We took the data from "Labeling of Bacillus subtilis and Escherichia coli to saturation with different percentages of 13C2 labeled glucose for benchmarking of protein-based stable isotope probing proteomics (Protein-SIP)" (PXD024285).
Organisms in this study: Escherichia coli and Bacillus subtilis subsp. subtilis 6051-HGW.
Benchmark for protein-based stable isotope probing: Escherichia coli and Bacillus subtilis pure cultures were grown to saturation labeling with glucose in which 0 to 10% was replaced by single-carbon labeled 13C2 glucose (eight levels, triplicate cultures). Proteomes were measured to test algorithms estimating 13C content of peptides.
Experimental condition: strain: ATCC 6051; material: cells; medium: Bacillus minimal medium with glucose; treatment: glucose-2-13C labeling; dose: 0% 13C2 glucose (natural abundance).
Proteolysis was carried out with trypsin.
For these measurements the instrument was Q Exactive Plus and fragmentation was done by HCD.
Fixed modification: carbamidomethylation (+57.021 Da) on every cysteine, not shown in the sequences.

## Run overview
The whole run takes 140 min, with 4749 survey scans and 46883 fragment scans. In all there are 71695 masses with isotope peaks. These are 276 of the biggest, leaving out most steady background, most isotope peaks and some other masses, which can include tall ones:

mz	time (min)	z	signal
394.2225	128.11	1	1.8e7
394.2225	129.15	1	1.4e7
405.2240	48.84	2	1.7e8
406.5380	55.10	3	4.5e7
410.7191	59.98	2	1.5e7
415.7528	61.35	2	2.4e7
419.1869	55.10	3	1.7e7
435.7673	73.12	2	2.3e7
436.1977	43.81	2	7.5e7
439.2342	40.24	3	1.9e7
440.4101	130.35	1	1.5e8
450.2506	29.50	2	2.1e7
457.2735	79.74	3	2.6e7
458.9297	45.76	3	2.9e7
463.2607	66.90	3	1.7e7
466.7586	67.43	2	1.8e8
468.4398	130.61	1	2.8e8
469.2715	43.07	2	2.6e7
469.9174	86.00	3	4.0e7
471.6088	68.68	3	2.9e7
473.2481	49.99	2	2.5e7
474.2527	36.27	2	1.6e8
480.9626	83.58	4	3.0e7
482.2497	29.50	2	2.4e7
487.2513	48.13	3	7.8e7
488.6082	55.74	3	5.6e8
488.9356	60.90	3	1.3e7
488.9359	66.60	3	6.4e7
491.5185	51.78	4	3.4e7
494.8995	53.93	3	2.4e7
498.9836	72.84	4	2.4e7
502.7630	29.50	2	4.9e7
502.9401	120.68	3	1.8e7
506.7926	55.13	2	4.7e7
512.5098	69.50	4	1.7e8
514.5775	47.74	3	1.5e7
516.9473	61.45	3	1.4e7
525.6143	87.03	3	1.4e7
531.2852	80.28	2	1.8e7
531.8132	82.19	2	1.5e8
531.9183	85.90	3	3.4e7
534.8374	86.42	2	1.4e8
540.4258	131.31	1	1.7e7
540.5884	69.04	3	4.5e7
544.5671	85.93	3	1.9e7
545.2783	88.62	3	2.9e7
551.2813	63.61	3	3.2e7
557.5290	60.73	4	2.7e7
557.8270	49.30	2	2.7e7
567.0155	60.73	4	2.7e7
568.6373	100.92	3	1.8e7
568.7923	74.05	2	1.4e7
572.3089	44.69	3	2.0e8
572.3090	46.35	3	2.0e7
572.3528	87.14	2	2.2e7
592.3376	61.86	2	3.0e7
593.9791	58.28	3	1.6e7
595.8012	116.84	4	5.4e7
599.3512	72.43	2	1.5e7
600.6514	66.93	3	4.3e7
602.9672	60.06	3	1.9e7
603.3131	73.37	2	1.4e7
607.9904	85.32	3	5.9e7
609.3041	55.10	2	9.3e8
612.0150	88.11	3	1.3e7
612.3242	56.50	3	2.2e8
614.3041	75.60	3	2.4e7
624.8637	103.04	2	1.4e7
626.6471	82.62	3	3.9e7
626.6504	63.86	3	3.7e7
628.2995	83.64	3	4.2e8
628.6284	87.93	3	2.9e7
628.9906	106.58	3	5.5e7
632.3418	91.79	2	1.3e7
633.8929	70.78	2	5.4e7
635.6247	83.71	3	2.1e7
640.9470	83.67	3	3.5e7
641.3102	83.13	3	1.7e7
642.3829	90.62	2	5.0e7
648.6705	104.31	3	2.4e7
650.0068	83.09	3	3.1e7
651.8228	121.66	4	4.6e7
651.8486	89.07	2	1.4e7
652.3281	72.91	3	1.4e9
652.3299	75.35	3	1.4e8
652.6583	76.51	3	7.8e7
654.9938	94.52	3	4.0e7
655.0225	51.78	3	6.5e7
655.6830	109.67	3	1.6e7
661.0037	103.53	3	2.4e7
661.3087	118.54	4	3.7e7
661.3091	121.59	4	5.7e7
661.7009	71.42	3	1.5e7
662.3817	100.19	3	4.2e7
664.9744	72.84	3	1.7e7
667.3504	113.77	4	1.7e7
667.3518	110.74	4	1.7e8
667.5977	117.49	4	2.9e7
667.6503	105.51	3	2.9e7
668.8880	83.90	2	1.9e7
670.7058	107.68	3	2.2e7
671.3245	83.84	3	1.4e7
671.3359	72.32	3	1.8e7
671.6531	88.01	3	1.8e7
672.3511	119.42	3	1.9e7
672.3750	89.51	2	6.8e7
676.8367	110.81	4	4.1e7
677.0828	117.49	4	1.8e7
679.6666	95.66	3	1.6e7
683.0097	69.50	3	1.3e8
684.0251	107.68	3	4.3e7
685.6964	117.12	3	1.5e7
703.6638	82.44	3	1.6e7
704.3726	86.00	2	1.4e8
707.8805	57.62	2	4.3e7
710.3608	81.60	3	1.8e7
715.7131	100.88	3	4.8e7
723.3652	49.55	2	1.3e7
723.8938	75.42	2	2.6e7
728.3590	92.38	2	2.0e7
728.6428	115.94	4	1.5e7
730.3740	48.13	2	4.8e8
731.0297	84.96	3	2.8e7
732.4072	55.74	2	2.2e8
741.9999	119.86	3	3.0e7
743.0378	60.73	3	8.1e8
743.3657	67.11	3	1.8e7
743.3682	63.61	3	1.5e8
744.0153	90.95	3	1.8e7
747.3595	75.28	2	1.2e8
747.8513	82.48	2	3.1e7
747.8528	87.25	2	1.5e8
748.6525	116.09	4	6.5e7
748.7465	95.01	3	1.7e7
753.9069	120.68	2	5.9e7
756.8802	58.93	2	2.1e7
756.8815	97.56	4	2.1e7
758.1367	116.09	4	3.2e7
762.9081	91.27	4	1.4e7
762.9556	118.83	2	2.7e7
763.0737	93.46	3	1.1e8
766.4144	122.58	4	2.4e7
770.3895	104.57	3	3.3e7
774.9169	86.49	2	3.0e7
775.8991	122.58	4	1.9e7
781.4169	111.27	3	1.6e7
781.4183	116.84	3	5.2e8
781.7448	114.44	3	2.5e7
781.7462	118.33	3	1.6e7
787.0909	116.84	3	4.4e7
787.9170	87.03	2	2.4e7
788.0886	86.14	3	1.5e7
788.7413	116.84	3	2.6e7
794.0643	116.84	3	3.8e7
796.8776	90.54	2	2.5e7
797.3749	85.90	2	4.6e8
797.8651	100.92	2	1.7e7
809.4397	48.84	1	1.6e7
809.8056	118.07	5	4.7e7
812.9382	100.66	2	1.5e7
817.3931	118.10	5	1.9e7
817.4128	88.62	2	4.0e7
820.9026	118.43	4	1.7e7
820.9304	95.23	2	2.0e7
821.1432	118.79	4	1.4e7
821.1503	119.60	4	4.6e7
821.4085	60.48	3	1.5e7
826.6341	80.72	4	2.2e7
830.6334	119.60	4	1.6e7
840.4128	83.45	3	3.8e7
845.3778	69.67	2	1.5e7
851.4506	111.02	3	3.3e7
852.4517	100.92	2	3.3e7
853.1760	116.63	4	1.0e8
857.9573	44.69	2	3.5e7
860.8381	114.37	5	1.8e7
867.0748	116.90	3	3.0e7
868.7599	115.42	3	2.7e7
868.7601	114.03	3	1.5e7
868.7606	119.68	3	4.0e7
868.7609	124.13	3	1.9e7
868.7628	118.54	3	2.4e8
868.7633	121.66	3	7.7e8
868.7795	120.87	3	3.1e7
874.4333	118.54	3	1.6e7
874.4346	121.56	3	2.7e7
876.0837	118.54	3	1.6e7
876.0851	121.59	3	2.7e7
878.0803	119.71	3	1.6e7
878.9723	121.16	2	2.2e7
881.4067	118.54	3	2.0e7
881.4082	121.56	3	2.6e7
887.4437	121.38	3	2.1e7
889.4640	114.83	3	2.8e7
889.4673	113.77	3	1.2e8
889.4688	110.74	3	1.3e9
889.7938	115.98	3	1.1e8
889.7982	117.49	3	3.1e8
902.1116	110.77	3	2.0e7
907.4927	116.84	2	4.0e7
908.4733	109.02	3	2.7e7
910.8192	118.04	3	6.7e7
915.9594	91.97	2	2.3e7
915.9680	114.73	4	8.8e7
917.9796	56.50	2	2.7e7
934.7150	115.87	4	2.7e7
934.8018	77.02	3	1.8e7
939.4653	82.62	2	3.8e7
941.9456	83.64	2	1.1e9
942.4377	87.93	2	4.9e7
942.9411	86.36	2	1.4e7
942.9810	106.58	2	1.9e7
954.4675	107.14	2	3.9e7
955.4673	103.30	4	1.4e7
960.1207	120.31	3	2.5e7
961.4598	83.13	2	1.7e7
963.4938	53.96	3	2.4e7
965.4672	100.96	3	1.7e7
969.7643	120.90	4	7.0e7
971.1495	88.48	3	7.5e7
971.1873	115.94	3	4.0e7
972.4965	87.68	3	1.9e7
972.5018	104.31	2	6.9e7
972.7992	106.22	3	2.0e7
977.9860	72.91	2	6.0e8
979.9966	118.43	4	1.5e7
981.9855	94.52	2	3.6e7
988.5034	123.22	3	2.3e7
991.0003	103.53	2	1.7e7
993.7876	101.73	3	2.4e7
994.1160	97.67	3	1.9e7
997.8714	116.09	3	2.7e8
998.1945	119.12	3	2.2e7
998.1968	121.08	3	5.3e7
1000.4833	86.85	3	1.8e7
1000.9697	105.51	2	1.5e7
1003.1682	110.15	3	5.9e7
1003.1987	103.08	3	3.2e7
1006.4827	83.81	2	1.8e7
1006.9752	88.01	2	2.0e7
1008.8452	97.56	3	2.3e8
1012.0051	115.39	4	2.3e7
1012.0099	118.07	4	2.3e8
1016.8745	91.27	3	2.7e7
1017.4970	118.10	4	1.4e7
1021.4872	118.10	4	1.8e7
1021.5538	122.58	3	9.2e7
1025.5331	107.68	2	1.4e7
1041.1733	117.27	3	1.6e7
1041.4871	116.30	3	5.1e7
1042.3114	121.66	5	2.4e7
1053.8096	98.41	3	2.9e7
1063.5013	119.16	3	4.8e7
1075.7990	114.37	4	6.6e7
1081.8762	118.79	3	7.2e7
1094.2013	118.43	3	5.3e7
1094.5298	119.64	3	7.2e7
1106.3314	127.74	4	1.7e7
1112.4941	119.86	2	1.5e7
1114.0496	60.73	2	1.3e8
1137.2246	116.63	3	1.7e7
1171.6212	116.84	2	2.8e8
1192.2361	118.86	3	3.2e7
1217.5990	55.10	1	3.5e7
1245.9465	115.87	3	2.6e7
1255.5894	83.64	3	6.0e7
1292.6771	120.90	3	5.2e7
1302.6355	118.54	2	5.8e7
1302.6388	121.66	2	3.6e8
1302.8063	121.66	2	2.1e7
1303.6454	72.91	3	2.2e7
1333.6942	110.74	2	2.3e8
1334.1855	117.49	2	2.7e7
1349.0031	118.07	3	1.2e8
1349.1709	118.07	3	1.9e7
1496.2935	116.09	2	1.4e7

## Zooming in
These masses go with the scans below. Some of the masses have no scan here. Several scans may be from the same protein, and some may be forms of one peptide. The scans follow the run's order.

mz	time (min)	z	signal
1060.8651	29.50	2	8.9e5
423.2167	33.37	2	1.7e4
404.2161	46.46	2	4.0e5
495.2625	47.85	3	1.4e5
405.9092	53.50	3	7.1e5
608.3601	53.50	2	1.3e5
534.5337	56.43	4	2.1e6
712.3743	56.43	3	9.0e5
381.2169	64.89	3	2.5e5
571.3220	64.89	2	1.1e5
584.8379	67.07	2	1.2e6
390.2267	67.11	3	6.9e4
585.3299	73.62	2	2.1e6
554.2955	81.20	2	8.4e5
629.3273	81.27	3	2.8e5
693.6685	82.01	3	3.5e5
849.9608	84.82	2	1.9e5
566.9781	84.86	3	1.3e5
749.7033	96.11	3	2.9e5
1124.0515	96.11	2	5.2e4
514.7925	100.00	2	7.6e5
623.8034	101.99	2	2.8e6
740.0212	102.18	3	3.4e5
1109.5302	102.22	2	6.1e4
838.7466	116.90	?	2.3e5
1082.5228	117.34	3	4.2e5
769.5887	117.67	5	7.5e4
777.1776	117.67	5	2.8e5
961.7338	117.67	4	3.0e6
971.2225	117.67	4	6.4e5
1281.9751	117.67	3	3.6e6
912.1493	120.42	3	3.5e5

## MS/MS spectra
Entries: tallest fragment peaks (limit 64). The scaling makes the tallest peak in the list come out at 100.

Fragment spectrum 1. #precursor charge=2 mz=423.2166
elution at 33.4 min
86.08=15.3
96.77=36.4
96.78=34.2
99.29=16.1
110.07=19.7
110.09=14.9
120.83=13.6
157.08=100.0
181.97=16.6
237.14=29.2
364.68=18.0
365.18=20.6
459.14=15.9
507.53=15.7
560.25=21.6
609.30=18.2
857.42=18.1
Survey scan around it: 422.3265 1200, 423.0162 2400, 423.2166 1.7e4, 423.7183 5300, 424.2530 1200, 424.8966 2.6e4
Proposed sequence: VHTGEFR (about even, 60%); anything else (about even, 40%)
From: Sulfite reductase [NADPH] hemoprotein beta-component (cysI, O32213), if the peptide is right
Fragment assignments:
110.07: immonium H
237.14: b2
364.68: y6-H2O++
609.30: y5

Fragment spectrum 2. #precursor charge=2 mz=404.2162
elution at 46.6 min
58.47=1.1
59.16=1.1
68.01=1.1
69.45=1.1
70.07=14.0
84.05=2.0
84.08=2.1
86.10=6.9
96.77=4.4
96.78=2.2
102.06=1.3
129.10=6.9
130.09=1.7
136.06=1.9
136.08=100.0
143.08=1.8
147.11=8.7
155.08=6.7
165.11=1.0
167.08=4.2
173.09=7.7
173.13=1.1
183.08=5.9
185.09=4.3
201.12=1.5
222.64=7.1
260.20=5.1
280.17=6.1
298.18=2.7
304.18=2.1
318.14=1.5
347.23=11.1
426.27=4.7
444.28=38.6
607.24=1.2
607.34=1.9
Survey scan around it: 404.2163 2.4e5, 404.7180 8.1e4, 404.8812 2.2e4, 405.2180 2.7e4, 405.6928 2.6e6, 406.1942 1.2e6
Proposed sequence: EAYPSIK (almost certain, 98%)
From: Cysteine synthase (cysK, P37887)
Fragment assignments:
70.07: immonium P
84.05: immonium E-H2O
84.08: immonium K-NH3
86.10: immonium L/I
102.06: a1
129.10: y1-H2O
130.09: y1-NH3
136.08: immonium Y
147.11: y1
167.08: int PS-H2O
173.09: a2
173.13: int SI-CO
183.08: b2-H2O
185.09: int PS
201.12: int SI
222.64: y4++
260.20: y2
280.17: int PSI-H2O
298.18: int PSI
304.18: y5++
347.23: y3
426.27: y4-H2O
444.28: y4
607.34: y5

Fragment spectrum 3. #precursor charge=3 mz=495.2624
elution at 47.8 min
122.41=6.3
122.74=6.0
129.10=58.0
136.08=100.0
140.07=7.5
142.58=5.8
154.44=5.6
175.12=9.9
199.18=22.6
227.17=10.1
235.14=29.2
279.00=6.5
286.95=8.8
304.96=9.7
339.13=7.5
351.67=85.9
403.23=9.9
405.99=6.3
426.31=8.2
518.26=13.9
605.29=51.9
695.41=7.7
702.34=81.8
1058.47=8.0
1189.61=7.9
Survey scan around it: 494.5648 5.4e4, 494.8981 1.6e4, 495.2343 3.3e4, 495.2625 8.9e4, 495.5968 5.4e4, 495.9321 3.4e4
Proposed sequence: ILKAPDGSPSDVER (almost certain, 99%)
From: Sulfite reductase [NADPH] hemoprotein beta-component (cysI, O32213)
Fragment assignments:
175.12: y1
199.18: a2
227.17: b2
351.67: y6++
403.23: y3
426.31: b4
518.26: y4
605.29: y5
695.41: b7
702.34: y6
1058.47: y10

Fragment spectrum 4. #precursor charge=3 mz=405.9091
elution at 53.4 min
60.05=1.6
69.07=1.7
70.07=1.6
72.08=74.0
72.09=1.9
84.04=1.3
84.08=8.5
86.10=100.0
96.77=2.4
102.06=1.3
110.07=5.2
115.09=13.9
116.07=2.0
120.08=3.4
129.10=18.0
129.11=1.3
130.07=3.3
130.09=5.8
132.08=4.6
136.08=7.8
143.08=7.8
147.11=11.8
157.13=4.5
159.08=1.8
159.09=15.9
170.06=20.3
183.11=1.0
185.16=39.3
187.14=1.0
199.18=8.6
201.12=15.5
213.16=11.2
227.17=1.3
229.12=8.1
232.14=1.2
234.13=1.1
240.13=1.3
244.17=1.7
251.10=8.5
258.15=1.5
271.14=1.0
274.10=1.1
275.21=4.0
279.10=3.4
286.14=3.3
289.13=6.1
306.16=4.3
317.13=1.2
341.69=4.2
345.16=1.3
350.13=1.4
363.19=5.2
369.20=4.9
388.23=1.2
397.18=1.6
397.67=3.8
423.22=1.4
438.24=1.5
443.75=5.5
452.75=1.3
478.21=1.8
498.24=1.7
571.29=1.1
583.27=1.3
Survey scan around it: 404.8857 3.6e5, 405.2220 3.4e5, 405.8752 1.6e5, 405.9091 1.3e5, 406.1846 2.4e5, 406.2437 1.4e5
Proposed sequence: VLVEGVNMVKK (highly likely, 95%)
From: Large ribosomal subunit protein uL24 (rplX, P0CI78)
Fragment assignments:
72.08: immonium V
84.04: immonium E-H2O
84.08: immonium K-NH3
86.10: immonium L/I
102.06: immonium E
129.10: y1-H2O
130.09: y1-NH3
147.11: y1
185.16: a2
201.12: int VE-CO
213.16: b2
229.12: int VE
271.14: int GVN
275.21: y2
286.14: int VEG
345.16: int VNM
388.23: y7++
443.75: y8-H2O++
452.75: y8++

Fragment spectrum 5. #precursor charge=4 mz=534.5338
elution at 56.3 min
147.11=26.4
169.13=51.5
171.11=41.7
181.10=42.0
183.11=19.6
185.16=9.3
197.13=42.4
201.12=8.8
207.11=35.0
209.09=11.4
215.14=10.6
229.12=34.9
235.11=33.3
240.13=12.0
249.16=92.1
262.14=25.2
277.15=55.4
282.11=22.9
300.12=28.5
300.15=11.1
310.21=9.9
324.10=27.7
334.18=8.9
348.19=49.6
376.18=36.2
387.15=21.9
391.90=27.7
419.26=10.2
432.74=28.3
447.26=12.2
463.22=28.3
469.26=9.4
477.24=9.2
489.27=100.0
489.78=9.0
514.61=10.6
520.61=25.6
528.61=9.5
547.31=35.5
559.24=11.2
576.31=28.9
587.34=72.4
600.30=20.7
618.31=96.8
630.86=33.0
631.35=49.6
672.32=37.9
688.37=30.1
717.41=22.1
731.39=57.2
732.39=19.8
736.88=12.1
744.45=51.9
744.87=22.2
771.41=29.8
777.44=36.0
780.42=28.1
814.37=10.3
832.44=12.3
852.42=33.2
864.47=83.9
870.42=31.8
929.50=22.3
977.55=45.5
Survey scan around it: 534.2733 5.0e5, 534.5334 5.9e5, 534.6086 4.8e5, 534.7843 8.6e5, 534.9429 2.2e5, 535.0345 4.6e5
Proposed sequence: IYAVEPSDSPVLSGGKPGPHK (almost certain, 99%)
From: Cysteine synthase (cysK, P37887)
Fragment assignments:
147.11: y1
249.16: a2
277.15: b2
282.11: int PSD-H2O
300.12: int PSD
300.15: int AVE
310.21: int PVL
334.18: int YAV
348.19: b3
387.15: int PSDS
391.90: y12+++
419.26: a4
432.74: y9++
447.26: b4
463.22: int YAVE
520.61: y16+++
576.31: b5
587.34: y12++
630.86: y13++
688.37: y14++
771.41: y16-H2O++
777.44: y8
780.42: y16++
864.47: y9
977.55: y10
Further peaks fit a co-eluting peptide: LDEKGEPTLELNDK (3+), giving b2 229.12, y2 262.14, y3 376.18, y4 489.27, y5 618.31, b6 672.32, y6 731.39, y7 832.44, b8 870.42, y8 929.50

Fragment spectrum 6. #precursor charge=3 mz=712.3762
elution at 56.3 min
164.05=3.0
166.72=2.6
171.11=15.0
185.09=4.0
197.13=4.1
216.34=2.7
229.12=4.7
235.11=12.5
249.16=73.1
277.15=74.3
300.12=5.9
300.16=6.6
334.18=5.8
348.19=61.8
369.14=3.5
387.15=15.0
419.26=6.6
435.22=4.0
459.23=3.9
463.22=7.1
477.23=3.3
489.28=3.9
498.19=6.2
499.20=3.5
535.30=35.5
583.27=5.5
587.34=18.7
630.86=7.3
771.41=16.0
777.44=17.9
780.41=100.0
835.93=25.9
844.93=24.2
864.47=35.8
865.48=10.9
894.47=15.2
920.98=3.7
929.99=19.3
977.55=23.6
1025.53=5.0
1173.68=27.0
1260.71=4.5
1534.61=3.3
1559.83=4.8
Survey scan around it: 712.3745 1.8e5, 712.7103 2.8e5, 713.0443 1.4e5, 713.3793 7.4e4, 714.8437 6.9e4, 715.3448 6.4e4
The same neutral mass as scan 5, in a different charge state and at about the same time. The peaks in common include scan 5's b2, b3, y8, y9, y10, y12++, y13++ and y16++.
Proposed sequence: IYAVEPSDSPVLSGGKPGPHK (almost certain, 99%)
From: Cysteine synthase (cysK, P37887)
Fragment assignments:
171.11: int AV
185.09: int PS
197.13: int PV
229.12: int VE
235.11: int YA
249.16: a2
277.15: b2
300.12: int PSD
300.16: int AVE
334.18: int YAV
348.19: b3
387.15: int PSDS
463.22: int YAVE
489.28: y10++
535.30: y5
583.27: int PSDSPV
587.34: y12++
630.86: y13++
771.41: y16-H2O++
777.44: y8
780.41: y16++
835.93: y17-H2O++
844.93: y17++
864.47: y9
894.47: y18++
920.98: y19-H2O++
929.99: y19++
977.55: y10
1173.68: y12
1260.71: y13
1559.83: y16

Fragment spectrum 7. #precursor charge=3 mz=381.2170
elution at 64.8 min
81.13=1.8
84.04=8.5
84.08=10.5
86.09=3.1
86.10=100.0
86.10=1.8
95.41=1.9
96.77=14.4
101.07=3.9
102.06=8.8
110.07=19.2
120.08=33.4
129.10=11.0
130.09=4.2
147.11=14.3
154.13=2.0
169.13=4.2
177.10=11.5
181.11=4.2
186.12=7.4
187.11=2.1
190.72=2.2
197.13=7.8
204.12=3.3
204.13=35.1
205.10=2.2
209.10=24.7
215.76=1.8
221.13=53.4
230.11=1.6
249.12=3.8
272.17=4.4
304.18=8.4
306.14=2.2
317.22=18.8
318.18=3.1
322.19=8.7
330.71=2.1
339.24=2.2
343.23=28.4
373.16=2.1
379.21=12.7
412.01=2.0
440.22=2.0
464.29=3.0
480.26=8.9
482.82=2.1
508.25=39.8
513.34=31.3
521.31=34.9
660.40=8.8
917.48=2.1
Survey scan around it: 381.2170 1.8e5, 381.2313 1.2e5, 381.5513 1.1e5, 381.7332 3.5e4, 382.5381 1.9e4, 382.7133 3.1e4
Proposed sequence: HALGEIGFIGK (almost certain, 99%)
From: Sulfite reductase [NADPH] hemoprotein beta-component (cysI, O32213)
Fragment assignments:
84.04: immonium E-H2O
84.08: immonium K-NH3
86.10: immonium L/I
102.06: immonium E
110.07: immonium H
120.08: immonium F
129.10: y1-H2O
130.09: y1-NH3
147.11: y1
177.10: int GF-CO
181.11: a2
186.12: y2-H2O
187.11: y2-NH3
204.13: y2
205.10: int GF
209.10: b2
304.18: b3-H2O
317.22: y3
318.18: int IGF
322.19: b3
379.21: b4
464.29: y4
480.26: a5
508.25: b5
521.31: y5

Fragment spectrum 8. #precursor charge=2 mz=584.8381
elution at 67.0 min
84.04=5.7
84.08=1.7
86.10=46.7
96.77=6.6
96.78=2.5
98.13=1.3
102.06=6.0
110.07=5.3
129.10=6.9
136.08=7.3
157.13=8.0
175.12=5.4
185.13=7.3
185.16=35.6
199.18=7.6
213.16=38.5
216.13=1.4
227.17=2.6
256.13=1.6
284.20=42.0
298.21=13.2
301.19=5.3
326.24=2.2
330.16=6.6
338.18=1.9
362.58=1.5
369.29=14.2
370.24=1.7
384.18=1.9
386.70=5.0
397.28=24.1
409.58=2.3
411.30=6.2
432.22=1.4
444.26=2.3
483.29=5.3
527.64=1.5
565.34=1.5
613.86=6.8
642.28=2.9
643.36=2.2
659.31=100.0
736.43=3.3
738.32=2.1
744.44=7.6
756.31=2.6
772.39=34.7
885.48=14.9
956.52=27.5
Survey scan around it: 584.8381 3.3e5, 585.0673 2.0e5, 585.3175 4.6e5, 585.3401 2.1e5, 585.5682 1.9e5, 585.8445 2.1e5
Proposed sequence: VLAIIPSNGER (almost certain, 99%)
From: Cysteine synthase (cysK, P37887)
Fragment assignments:
84.04: immonium E-H2O
86.10: immonium L/I
102.06: immonium E
157.13: int LA-CO
175.12: y1
185.13: int LA
185.16: a2
199.18: int II-CO
213.16: b2
227.17: int II
284.20: b3
298.21: int LAI
330.16: y6++
369.29: a4
386.70: y7++
397.28: b4
411.30: int LAII
659.31: y6
772.39: y7
885.48: y8
956.52: y9

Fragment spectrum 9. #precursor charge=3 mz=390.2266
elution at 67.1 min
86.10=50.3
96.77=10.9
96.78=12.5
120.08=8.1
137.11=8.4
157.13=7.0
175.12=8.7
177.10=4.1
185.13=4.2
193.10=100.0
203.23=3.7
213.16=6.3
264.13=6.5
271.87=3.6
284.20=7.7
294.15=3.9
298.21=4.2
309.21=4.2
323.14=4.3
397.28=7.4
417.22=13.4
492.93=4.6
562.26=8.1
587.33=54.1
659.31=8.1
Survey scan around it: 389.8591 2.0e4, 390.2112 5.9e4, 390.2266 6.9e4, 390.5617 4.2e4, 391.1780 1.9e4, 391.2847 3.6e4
The same neutral mass as scan 8, in a different charge state and at about the same time. Shared peaks include scan 8's b2, b3, b4, y1 and y6.
Proposed sequence: VLAIIPSNGER (almost certain, 99%)
From: Cysteine synthase (cysK, P37887)
Fragment assignments:
86.10: immonium L/I
175.12: y1
213.16: b2
284.20: b3
298.21: int LAI
397.28: b4
562.26: y5
659.31: y6

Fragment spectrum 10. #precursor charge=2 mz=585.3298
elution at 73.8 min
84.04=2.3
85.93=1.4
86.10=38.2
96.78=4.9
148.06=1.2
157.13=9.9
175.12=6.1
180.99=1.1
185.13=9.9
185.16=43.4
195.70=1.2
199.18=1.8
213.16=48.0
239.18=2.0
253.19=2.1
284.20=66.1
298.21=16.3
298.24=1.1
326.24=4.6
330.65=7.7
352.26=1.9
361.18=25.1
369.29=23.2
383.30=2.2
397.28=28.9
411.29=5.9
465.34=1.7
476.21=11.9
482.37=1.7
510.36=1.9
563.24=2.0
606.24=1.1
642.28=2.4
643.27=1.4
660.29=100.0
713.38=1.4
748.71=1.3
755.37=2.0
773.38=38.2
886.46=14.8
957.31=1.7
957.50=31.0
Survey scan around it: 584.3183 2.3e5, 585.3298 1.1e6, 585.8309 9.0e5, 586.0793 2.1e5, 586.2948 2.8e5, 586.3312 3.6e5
Compared with scan 8, this peptide measures about 0.98 Da heavier. The peaks in common include scan 8's b2, b3, b4 and y1. Shifted by that mass, divided by the ion's charge: scan 8's y6 to 660.29, y6++ to 330.65, y7 to 773.38, y8 to 886.46, y9 to 957.50.
Proposed sequence: VLAIIPSN[Deamidated]GER (almost certain, 99%)
From: Cysteine synthase (cysK, P37887)
Fragment assignments:
84.04: immonium E-H2O
86.10: immonium L/I
157.13: int LA-CO
175.12: y1
185.13: int LA
185.16: a2
213.16: b2
284.20: b3
298.21: int LAI
330.65: y6++
361.18: y3
369.29: a4
397.28: b4
411.29: int LAII
476.21: y4
482.37: a5
510.36: b5
563.24: y5
642.28: y6-H2O
643.27: y6-NH3
660.29: y6
755.37: y7-H2O
773.38: y7
886.46: y8
957.50: y9

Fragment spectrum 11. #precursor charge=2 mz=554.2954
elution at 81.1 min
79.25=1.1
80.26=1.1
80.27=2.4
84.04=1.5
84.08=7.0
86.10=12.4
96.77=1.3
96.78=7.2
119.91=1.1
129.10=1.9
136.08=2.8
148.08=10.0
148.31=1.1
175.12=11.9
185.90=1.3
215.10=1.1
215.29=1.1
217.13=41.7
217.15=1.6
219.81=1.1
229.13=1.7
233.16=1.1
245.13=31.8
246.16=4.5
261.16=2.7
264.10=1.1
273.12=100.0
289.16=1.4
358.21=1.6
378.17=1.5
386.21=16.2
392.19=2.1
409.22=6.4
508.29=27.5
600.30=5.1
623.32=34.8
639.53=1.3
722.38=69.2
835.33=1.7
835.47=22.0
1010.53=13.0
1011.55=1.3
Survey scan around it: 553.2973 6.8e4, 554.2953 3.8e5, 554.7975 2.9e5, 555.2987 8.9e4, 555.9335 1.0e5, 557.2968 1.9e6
Proposed sequence: unassigned

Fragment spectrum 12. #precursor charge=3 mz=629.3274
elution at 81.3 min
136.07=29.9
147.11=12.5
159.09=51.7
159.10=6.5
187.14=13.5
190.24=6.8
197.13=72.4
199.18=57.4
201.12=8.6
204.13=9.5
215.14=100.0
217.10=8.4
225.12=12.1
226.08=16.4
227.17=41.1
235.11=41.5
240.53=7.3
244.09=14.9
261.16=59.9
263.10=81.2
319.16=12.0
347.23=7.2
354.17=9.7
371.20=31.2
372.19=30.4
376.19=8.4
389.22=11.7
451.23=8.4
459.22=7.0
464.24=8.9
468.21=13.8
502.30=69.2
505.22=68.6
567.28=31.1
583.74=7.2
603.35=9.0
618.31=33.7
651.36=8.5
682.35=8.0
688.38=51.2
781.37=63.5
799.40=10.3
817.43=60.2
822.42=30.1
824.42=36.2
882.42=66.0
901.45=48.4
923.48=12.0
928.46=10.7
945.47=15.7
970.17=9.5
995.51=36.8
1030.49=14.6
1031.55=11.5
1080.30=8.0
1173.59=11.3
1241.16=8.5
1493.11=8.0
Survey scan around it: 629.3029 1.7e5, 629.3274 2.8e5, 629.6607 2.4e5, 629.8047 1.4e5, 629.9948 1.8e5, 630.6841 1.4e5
Proposed sequence: EIENVKEVQEWLQNK (almost certain, 99%)
From: 2-hydroxy-3-keto-5-methylthiopentenyl-1-phosphate phosphatase (mtnX, O31667)
Fragment assignments:
147.11: y1
159.09: immonium W
215.14: a2
225.12: b2-H2O
226.08: int EN-H2O
244.09: int EN
261.16: y2
354.17: b3-H2O
371.20: y3-H2O
372.19: y3-NH3
389.22: y3
464.24: y7-H2O++
468.21: b4-H2O
502.30: y4
567.28: b5-H2O
651.36: y10++
688.38: y5
799.40: y6-H2O
817.43: y6
822.42: y13++
824.42: b7-H2O
923.48: b8-H2O
928.46: y7-NH3
945.47: y7
1173.59: y9

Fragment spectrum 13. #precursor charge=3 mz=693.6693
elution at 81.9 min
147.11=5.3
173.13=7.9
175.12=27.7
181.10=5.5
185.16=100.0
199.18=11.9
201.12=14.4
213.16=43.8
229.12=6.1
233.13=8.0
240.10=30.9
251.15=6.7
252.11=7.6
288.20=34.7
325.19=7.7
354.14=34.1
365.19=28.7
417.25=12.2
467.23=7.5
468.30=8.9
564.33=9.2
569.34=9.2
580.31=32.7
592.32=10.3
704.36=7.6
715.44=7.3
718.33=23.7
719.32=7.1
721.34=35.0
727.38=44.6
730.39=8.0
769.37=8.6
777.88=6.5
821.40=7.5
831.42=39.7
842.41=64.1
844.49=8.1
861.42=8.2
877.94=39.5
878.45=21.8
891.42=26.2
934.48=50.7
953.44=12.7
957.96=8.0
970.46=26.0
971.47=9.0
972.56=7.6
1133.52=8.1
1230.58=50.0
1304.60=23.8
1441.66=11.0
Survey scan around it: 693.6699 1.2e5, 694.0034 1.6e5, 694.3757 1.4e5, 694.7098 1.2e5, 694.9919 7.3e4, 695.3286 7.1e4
Proposed sequence: EQNLNHLPYQDFYEIR (almost certain, 99%)
From: 2-hydroxy-3-keto-5-methylthiopentenyl-1-phosphate phosphatase (mtnX, O31667)
Fragment assignments:
175.12: y1
240.10: b2-H2O
251.15: int HL
252.11: int NH
288.20: y2
354.14: b3-H2O
365.19: int LNH
417.25: y3
467.23: b4-H2O
580.31: y4
718.33: b6-H2O
719.32: b6-NH3
727.38: y5
831.42: b7-H2O
842.41: y6
953.44: y7-NH3
970.46: y7
1133.52: y8
1230.58: y9

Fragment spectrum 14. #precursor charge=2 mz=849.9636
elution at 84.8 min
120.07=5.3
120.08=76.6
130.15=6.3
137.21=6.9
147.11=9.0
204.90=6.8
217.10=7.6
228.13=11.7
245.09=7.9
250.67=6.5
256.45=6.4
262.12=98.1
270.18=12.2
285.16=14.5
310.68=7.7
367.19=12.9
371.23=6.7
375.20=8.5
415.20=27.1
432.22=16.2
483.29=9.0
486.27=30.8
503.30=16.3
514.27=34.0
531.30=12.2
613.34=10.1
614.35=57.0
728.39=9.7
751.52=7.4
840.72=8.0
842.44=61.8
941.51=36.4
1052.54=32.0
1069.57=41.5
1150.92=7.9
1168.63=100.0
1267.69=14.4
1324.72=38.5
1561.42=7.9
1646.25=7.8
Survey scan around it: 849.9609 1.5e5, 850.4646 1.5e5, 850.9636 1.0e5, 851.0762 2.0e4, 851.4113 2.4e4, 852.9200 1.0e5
Proposed sequence: FNLGVVQVNNPQELK (almost certain, 98%)
From: Flagellar hook-basal body complex protein FlhP (flhP, P39753)
Fragment assignments:
120.08: immonium F
147.11: y1
228.13: int NL
245.09: b2-NH3
262.12: b2
270.18: int LGV
285.16: int NLG
371.23: y3-H2O
375.20: b3
415.20: b4-NH3
432.22: b4
503.30: a5
514.27: b5-NH3
531.30: b5
613.34: b6-NH3
614.35: y5
728.39: y6
842.44: y7
941.51: y8
1052.54: y9-NH3
1069.57: y9
1168.63: y10
1267.69: y11
1324.72: y12

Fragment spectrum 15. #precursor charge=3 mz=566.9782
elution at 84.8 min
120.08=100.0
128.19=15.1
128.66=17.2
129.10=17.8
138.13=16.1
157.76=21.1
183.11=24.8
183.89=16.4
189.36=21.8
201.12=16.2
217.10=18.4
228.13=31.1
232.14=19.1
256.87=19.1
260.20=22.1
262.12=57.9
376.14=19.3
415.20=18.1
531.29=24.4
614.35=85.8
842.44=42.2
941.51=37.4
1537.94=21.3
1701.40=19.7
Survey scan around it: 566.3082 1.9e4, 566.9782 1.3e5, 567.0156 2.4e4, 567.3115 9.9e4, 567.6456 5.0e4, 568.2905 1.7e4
Same neutral mass as scan 14, at another charge and at about the same time. Shared peaks include scan 14's b2, b5, y5, y7 and y8.
Proposed sequence: FNLGVVQVNNPQELK (highly likely, 90%)
From: Flagellar hook-basal body complex protein FlhP (flhP, P39753)
Fragment assignments:
120.08: immonium F
129.10: y1-H2O
228.13: int NL
260.20: y2
262.12: b2
415.20: b4-NH3
531.29: b5
614.35: y5
842.44: y7
941.51: y8

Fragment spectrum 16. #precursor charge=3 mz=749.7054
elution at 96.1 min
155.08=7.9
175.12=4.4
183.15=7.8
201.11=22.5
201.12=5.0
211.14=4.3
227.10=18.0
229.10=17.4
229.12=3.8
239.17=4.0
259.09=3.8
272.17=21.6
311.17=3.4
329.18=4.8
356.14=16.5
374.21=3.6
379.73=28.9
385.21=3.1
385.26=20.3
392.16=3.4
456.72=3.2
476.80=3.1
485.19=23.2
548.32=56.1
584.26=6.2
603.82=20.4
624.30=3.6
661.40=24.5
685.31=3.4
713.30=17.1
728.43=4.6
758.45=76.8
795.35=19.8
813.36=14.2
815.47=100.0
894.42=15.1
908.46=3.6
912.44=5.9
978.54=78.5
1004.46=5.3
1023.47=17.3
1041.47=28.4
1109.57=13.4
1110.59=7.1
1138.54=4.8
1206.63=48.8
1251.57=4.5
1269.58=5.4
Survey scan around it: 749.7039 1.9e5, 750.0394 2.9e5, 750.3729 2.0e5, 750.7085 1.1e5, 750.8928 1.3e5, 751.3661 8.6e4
Proposed sequence: VAGTPEEEVEPMYGPLYLPR (almost certain, 99%)
From: Sulfite reductase [NADPH] hemoprotein beta-component (cysI, O32213)
Fragment assignments:
155.08: int GP
175.12: y1
183.15: int PL-CO
201.11: int PM-CO
201.12: int EV-CO
211.14: int PL
227.10: int PE
229.10: int PM
229.12: int EV
259.09: int EE
272.17: y2
311.17: b4-H2O
329.18: b4
356.14: int PEE
374.21: int PLY
379.73: y6++
385.26: y3
392.16: int PMY
485.19: int PEEE
548.32: y4
584.26: int PEEEV
603.82: y10++
661.40: y5
713.30: int PEEEVE
758.45: y6
795.35: b8-H2O
813.36: b8
815.47: y7
894.42: b9-H2O
912.44: b9
978.54: y8
1023.47: b10-H2O
1041.47: b10
1109.57: y9
1138.54: b11
1206.63: y10
1251.57: b12-H2O
1269.58: b12

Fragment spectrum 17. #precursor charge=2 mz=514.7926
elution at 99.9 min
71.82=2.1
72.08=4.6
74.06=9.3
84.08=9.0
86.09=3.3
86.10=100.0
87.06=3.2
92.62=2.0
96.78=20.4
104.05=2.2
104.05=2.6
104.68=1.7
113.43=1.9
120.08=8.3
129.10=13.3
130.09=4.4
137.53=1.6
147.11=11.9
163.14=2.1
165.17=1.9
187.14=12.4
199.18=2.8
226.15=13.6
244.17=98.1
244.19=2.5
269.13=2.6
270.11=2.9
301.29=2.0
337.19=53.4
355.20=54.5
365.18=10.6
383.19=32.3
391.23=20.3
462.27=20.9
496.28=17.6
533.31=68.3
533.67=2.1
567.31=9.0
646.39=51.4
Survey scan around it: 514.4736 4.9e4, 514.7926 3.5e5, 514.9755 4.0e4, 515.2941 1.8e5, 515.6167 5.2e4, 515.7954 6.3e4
Proposed sequence: [Gln->pyro-Glu]-QGTILAAFPK (almost certain, 99%)
From: Large ribosomal subunit protein uL24 (rplX, P0CI78)
Fragment assignments:
74.06: immonium T
84.08: immonium K-NH3
86.10: immonium L/I
120.08: immonium F
129.10: y1-H2O
130.09: y1-NH3
147.11: y1
226.15: y2-H2O
244.17: y2
270.11: b3
355.20: a4
365.18: b4-H2O
383.19: b4
391.23: y3
462.27: y4
496.28: b5
533.31: y5
567.31: b6
646.39: y6

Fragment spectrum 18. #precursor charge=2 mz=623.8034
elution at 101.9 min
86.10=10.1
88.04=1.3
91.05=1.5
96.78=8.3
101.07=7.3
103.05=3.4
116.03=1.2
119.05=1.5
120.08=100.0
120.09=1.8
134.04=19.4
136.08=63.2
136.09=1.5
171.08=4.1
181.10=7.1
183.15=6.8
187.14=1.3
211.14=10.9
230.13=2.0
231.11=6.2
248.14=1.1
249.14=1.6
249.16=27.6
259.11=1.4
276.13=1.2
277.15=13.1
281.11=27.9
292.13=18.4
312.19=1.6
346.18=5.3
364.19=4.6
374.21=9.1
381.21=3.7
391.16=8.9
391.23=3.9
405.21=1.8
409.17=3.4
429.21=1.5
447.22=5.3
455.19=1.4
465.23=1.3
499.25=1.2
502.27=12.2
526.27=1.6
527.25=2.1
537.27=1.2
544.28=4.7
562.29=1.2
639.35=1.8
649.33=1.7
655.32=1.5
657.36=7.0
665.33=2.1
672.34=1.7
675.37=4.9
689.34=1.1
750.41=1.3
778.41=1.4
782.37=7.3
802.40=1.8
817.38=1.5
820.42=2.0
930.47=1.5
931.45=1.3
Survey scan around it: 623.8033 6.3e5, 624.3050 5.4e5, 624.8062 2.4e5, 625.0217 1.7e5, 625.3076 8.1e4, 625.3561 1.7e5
Proposed sequence: YLSTPLYQFD (almost certain, 99%)
From: Cysteine synthase (cysK, P37887)
Fragment assignments:
86.10: immonium L/I
88.04: immonium D
101.07: immonium Q
116.03: y1-H2O
120.08: immonium F
134.04: y1
136.08: immonium Y
183.15: int PL-CO
211.14: int PL
248.14: int QF-CO
249.16: a2
276.13: int QF
277.15: b2
281.11: y2
292.13: int YQ
312.19: int TPL
346.18: b3-H2O
364.19: b3
374.21: int PLY
391.16: y3-H2O
405.21: int LYQ
409.17: y3
447.22: b4-H2O
465.23: b4
502.27: int PLYQ
544.28: b5-H2O
562.29: b5
649.33: int PLYQF
657.36: b6-H2O
675.37: b6
782.37: y6
820.42: b7-H2O

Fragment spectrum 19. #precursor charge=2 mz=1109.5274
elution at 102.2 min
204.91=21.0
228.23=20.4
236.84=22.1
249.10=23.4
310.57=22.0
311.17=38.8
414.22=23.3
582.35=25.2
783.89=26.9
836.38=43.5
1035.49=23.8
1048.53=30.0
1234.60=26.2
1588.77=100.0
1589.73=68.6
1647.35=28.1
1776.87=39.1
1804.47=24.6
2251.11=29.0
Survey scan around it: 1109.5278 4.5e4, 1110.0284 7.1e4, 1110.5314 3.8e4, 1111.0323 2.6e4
Proposed sequence: MPGGVSTPEQWLVMDDLSQK (highly likely, 90%)
From: Sulfite reductase [NADPH] hemoprotein beta-component (cysI, O32213)
Fragment assignments:
311.17: int PGGV
836.38: y7
1035.49: y19-NH3++
1048.53: y9
1588.77: y13

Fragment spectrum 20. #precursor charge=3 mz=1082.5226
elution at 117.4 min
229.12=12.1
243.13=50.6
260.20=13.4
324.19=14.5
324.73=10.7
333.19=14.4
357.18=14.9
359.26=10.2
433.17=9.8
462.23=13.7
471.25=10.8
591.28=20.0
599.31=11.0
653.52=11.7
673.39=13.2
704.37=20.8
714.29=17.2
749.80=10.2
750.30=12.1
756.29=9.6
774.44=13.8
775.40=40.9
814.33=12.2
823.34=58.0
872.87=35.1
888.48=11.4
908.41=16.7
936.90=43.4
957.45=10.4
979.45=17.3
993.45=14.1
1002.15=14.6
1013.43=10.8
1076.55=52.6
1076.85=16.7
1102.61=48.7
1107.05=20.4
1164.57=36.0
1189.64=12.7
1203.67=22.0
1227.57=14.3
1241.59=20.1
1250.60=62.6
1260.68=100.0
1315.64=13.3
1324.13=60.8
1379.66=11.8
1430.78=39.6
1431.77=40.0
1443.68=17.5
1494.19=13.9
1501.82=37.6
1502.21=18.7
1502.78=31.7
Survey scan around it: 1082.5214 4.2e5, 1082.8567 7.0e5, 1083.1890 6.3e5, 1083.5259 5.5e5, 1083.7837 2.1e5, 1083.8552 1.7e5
Proposed sequence: EIVEQFGDDQLDAFVAGIGTGGTITGAGEVLK + a calcium ion in place of two protons (+37.947 Da) (site open) (about even, 40%); anything else (about even, 60%)
From: Cysteine synthase (cysK, P37887), if the peptide is right
Fragment assignments:
229.12: int VE
243.13: b2
260.20: y2
324.19: b3-H2O
357.18: int VEQ
359.26: y3
471.25: b4
599.31: b5
673.39: y7
774.44: y8
1076.85: precursor-NH3+++
1102.61: y12
1107.05: y23++
1164.57: y24++
1203.67: y13
1241.59: y26-H2O++
1250.60: y26++
1260.68: y14
1315.64: y27-NH3++
1324.13: y27++
1379.66: y28-NH3++
1430.78: y16
1431.77: y16 iso1
1443.68: y29-H2O++
1501.82: y17
1502.21: y30++

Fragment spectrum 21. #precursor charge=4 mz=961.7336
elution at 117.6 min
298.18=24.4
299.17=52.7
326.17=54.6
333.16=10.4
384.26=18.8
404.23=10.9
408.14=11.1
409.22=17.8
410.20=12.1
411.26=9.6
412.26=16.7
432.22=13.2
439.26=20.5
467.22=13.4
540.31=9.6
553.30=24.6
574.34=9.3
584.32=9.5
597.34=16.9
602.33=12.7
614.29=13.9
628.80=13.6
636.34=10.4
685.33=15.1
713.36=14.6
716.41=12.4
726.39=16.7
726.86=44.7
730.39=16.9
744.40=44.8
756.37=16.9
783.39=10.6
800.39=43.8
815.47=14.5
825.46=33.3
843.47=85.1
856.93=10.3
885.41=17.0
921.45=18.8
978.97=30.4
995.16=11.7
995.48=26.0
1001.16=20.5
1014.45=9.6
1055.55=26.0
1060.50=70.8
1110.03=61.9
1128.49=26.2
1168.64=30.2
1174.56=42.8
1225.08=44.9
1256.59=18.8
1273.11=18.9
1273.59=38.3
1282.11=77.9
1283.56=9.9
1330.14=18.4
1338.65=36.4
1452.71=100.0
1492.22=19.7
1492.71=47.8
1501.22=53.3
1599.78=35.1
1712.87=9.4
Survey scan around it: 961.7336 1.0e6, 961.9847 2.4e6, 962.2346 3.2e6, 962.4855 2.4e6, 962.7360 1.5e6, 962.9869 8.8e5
Proposed sequence: IQGIGAGFVPDILNTEVYDEIFPVKNEEAFEYAR (almost certain, 99%)
From: Cysteine synthase (cysK, P37887)
Fragment assignments:
299.17: b3
326.17: int PDI
333.16: int GAGF
384.26: a4
408.14: int YDE
409.22: y3
412.26: b4
439.26: int PDIL
540.31: b6
553.30: int PDILN
597.34: b7
628.80: y10++
685.33: y5
716.41: a8
726.39: b8-H2O
726.86: y12++
744.40: b8
756.37: y6
800.39: y13++
815.47: a9
825.46: b9-H2O
843.47: b9
856.93: y14++
885.41: y7
921.45: y15++
978.97: y16++
1001.16: y25+++
1014.45: y8
1055.55: b11
1060.50: y17++
1110.03: y18++
1128.49: y9
1168.64: b12
1174.56: y19++
1225.08: y20++
1256.59: y10
1273.11: y21-H2O++
1273.59: y21-NH3++
1282.11: y21++
1330.14: y22-NH3++
1338.65: y22++
1452.71: y12
1492.22: y25-H2O++
1492.71: y25-NH3++
1501.22: y25++
1599.78: y13
1712.87: y14

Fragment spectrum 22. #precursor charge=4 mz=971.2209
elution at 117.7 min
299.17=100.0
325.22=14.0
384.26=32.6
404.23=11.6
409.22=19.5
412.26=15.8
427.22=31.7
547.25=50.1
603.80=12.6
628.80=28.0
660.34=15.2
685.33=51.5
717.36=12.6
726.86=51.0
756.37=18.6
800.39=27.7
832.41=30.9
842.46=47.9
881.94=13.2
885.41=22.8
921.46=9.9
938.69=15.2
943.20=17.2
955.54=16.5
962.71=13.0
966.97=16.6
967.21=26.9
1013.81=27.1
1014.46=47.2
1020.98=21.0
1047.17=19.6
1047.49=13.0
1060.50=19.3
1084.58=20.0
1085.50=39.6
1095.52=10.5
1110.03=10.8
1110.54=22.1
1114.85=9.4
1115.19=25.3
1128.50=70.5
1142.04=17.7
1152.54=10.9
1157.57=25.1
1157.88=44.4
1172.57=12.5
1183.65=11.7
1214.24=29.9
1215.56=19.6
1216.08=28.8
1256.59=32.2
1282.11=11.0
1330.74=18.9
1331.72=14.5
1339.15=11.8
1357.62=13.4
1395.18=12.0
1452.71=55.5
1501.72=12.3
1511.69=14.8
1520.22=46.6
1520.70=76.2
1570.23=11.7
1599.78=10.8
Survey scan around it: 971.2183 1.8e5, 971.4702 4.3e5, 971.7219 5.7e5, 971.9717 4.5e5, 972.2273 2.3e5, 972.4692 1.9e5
Compared with scan 21, the neutral mass is about 37.95 Da heavier. The peaks in common include scan 21's y12, y12++, y13, y13++, y15++, y17++, y18++ and y21++. Moved by the same mass, divided by the ion's charge: scan 21's y25++ to 1520.22, y25+++ to 1013.81.
Proposed sequence: IQGIGAGFVPDILNTEVYDEIFPVKNEEAFEYAR with a calcium ion in place of two protons (+37.947 Da); the site is not settled (highly likely, 90%)
From: Cysteine synthase (cysK, P37887)
Fragment assignments:
299.17: b3
325.22: int PVK
384.26: a4
409.22: y3
412.26: b4
628.80: y10++
685.33: y5
726.86: y12++
756.37: y6
800.39: y13++
885.41: y7
921.46: y15++
966.97: precursor-NH3++++
967.21: precursor-NH3++++ iso1
1013.81: y25+++
1014.46: y8
1060.50: y17++
1110.03: y18++
1110.54: y18++ iso1
1114.85: y28+++
1115.19: y28+++ iso1
1128.50: y9
1214.24: y32+++
1216.08: y20-H2O++
1256.59: y10
1282.11: y21++
1395.18: y23++
1452.71: y12
1511.69: y25-NH3++
1520.22: y25++
1599.78: y13

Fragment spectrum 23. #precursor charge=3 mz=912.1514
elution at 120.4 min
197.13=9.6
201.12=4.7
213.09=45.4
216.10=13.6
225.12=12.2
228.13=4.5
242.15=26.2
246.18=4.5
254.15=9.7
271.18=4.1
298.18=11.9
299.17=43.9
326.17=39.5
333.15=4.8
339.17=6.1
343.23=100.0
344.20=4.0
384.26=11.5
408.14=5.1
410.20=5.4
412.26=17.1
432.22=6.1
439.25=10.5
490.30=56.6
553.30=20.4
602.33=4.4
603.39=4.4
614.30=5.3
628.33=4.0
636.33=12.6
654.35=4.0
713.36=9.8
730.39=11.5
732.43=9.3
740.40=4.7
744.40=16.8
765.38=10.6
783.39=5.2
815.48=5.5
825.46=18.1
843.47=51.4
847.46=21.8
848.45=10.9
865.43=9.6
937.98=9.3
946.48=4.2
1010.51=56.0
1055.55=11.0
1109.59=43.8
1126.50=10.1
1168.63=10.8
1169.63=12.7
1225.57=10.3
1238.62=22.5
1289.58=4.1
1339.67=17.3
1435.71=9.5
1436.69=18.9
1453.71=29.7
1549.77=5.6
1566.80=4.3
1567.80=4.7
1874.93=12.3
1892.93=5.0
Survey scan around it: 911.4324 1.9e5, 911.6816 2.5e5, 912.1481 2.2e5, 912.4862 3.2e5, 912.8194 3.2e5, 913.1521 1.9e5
Compared with scan 21, the neutral mass is about 1109.47 Da lighter. The peaks in common include that scan's b3, b4, b8, b9, b11 and b12. Moved by the same mass, divided by the ion's charge: scan 21's y12 to 343.23 (y3 here), y13 to 490.30 (y4 here), y14 to 603.39 (y5 here), y25++ to 946.48 (y16++ here).
Proposed sequence: IQGIGAGFVPDILNTEVYDEIFPVK (almost certain, 99%)
From: Cysteine synthase (cysK, P37887)
Fragment assignments:
197.13: int VP
213.09: int PD
216.10: int NT
225.12: b2-NH3
228.13: int LN
242.15: b2
246.18: y2
271.18: a3
299.17: b3
326.17: int PDI
333.15: int GAGF
343.23: y3
344.20: int FVP
384.26: a4
408.14: int YDE
412.26: b4
439.25: int PDIL
490.30: y4
553.30: int PDILN
603.39: y5
654.35: int PDILNT
732.43: y6
744.40: b8
815.48: a9
825.46: b9-H2O
843.47: b9
847.46: y7
937.98: y16-NH3++
946.48: y16++
1010.51: y8
1055.55: b11
1109.59: y9
1168.63: b12
1169.63: b12 iso1
1238.62: y10
1339.67: y11
1435.71: y12-H2O
1436.69: y12-NH3
1453.71: y12
1549.77: y13-NH3
1566.80: y13
1567.80: y13 iso1
1874.93: y16-NH3

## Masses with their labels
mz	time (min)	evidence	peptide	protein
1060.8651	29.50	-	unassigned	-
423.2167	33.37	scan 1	VHTGEFR (uncertain)	cysI, if the peptide is right
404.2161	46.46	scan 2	EAYPSIK	cysK
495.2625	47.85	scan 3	ILKAPDGSPSDVER	cysI
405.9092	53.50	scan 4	VLVEGVNMVKK	rplX
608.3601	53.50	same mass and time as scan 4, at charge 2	VLVEGVNMVKK	rplX
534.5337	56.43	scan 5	IYAVEPSDSPVLSGGKPGPHK	cysK
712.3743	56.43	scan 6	IYAVEPSDSPVLSGGKPGPHK	cysK
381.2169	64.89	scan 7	HALGEIGFIGK	cysI
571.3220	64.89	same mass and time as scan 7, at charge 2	HALGEIGFIGK	cysI
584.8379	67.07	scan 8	VLAIIPSNGER	cysK
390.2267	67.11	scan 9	VLAIIPSNGER	cysK
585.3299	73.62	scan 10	VLAIIPSN[Deamidated]GER	cysK
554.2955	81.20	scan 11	unassigned	-
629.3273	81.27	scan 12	EIENVKEVQEWLQNK	mtnX
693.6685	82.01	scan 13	EQNLNHLPYQDFYEIR	mtnX
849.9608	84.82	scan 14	FNLGVVQVNNPQELK	flhP
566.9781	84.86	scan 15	FNLGVVQVNNPQELK	flhP
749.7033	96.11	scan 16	VAGTPEEEVEPMYGPLYLPR	cysI
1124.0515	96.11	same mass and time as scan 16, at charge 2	VAGTPEEEVEPMYGPLYLPR	cysI
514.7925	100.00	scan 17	[Gln->pyro-Glu]-QGTILAAFPK	rplX
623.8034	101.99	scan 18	YLSTPLYQFD	cysK
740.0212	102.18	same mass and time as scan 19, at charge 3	MPGGVSTPEQWLVMDDLSQK	cysI
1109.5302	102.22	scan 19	MPGGVSTPEQWLVMDDLSQK	cysI
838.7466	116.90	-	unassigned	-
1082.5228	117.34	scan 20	EIVEQFGDDQLDAFVAGIGTGGTITGAGEVLK with a calcium ion in place of two protons (+37.947 Da); the site is not settled (only a guess)	cysK, if the peptide is right
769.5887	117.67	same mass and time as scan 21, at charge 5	IQGIGAGFVPDILNTEVYDEIFPVKNEEAFEYAR	cysK
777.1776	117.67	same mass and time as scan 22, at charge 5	IQGIGAGFVPDILNTEVYDEIFPVKNEEAFEYAR and a calcium ion in place of two protons (+37.947 Da), position not fixed by the fragments	cysK
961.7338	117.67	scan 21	IQGIGAGFVPDILNTEVYDEIFPVKNEEAFEYAR	cysK
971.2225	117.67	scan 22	IQGIGAGFVPDILNTEVYDEIFPVKNEEAFEYAR with a calcium ion in place of two protons (+37.947 Da) (unlocalised)	cysK
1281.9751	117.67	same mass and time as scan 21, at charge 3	IQGIGAGFVPDILNTEVYDEIFPVKNEEAFEYAR	cysK
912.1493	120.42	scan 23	IQGIGAGFVPDILNTEVYDEIFPVK	cysK

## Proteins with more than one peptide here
- Scans 2, 5, 6, 8, 9, 10, 18, 21, 22 and 23: 6 peptides of Cysteine synthase (cysK, P37887). These scans cover residues 193-254 and 288-308 of its 308 residues. Scan 20 may belong here too.
- Scans 3, 7, 16 and 19: 4 peptides of Sulfite reductase [NADPH] hemoprotein beta-component (cysI, O32213). These scans cover residues 5-18, 84-103, 195-214 and 488-498 of its 571 residues. Scan 1 may belong here too.
- Scans 4 and 17: 2 peptides of Large ribosomal subunit protein uL24 (rplX, P0CI78). These scans cover residues 20-29 and 33-43 of its 103 residues.
- Scans 12 and 13: 2 peptides of 2-hydroxy-3-keto-5-methylthiopentenyl-1-phosphate phosphatase (mtnX, O31667). These scans cover residues 196-211 and 213-227 of its 235 residues.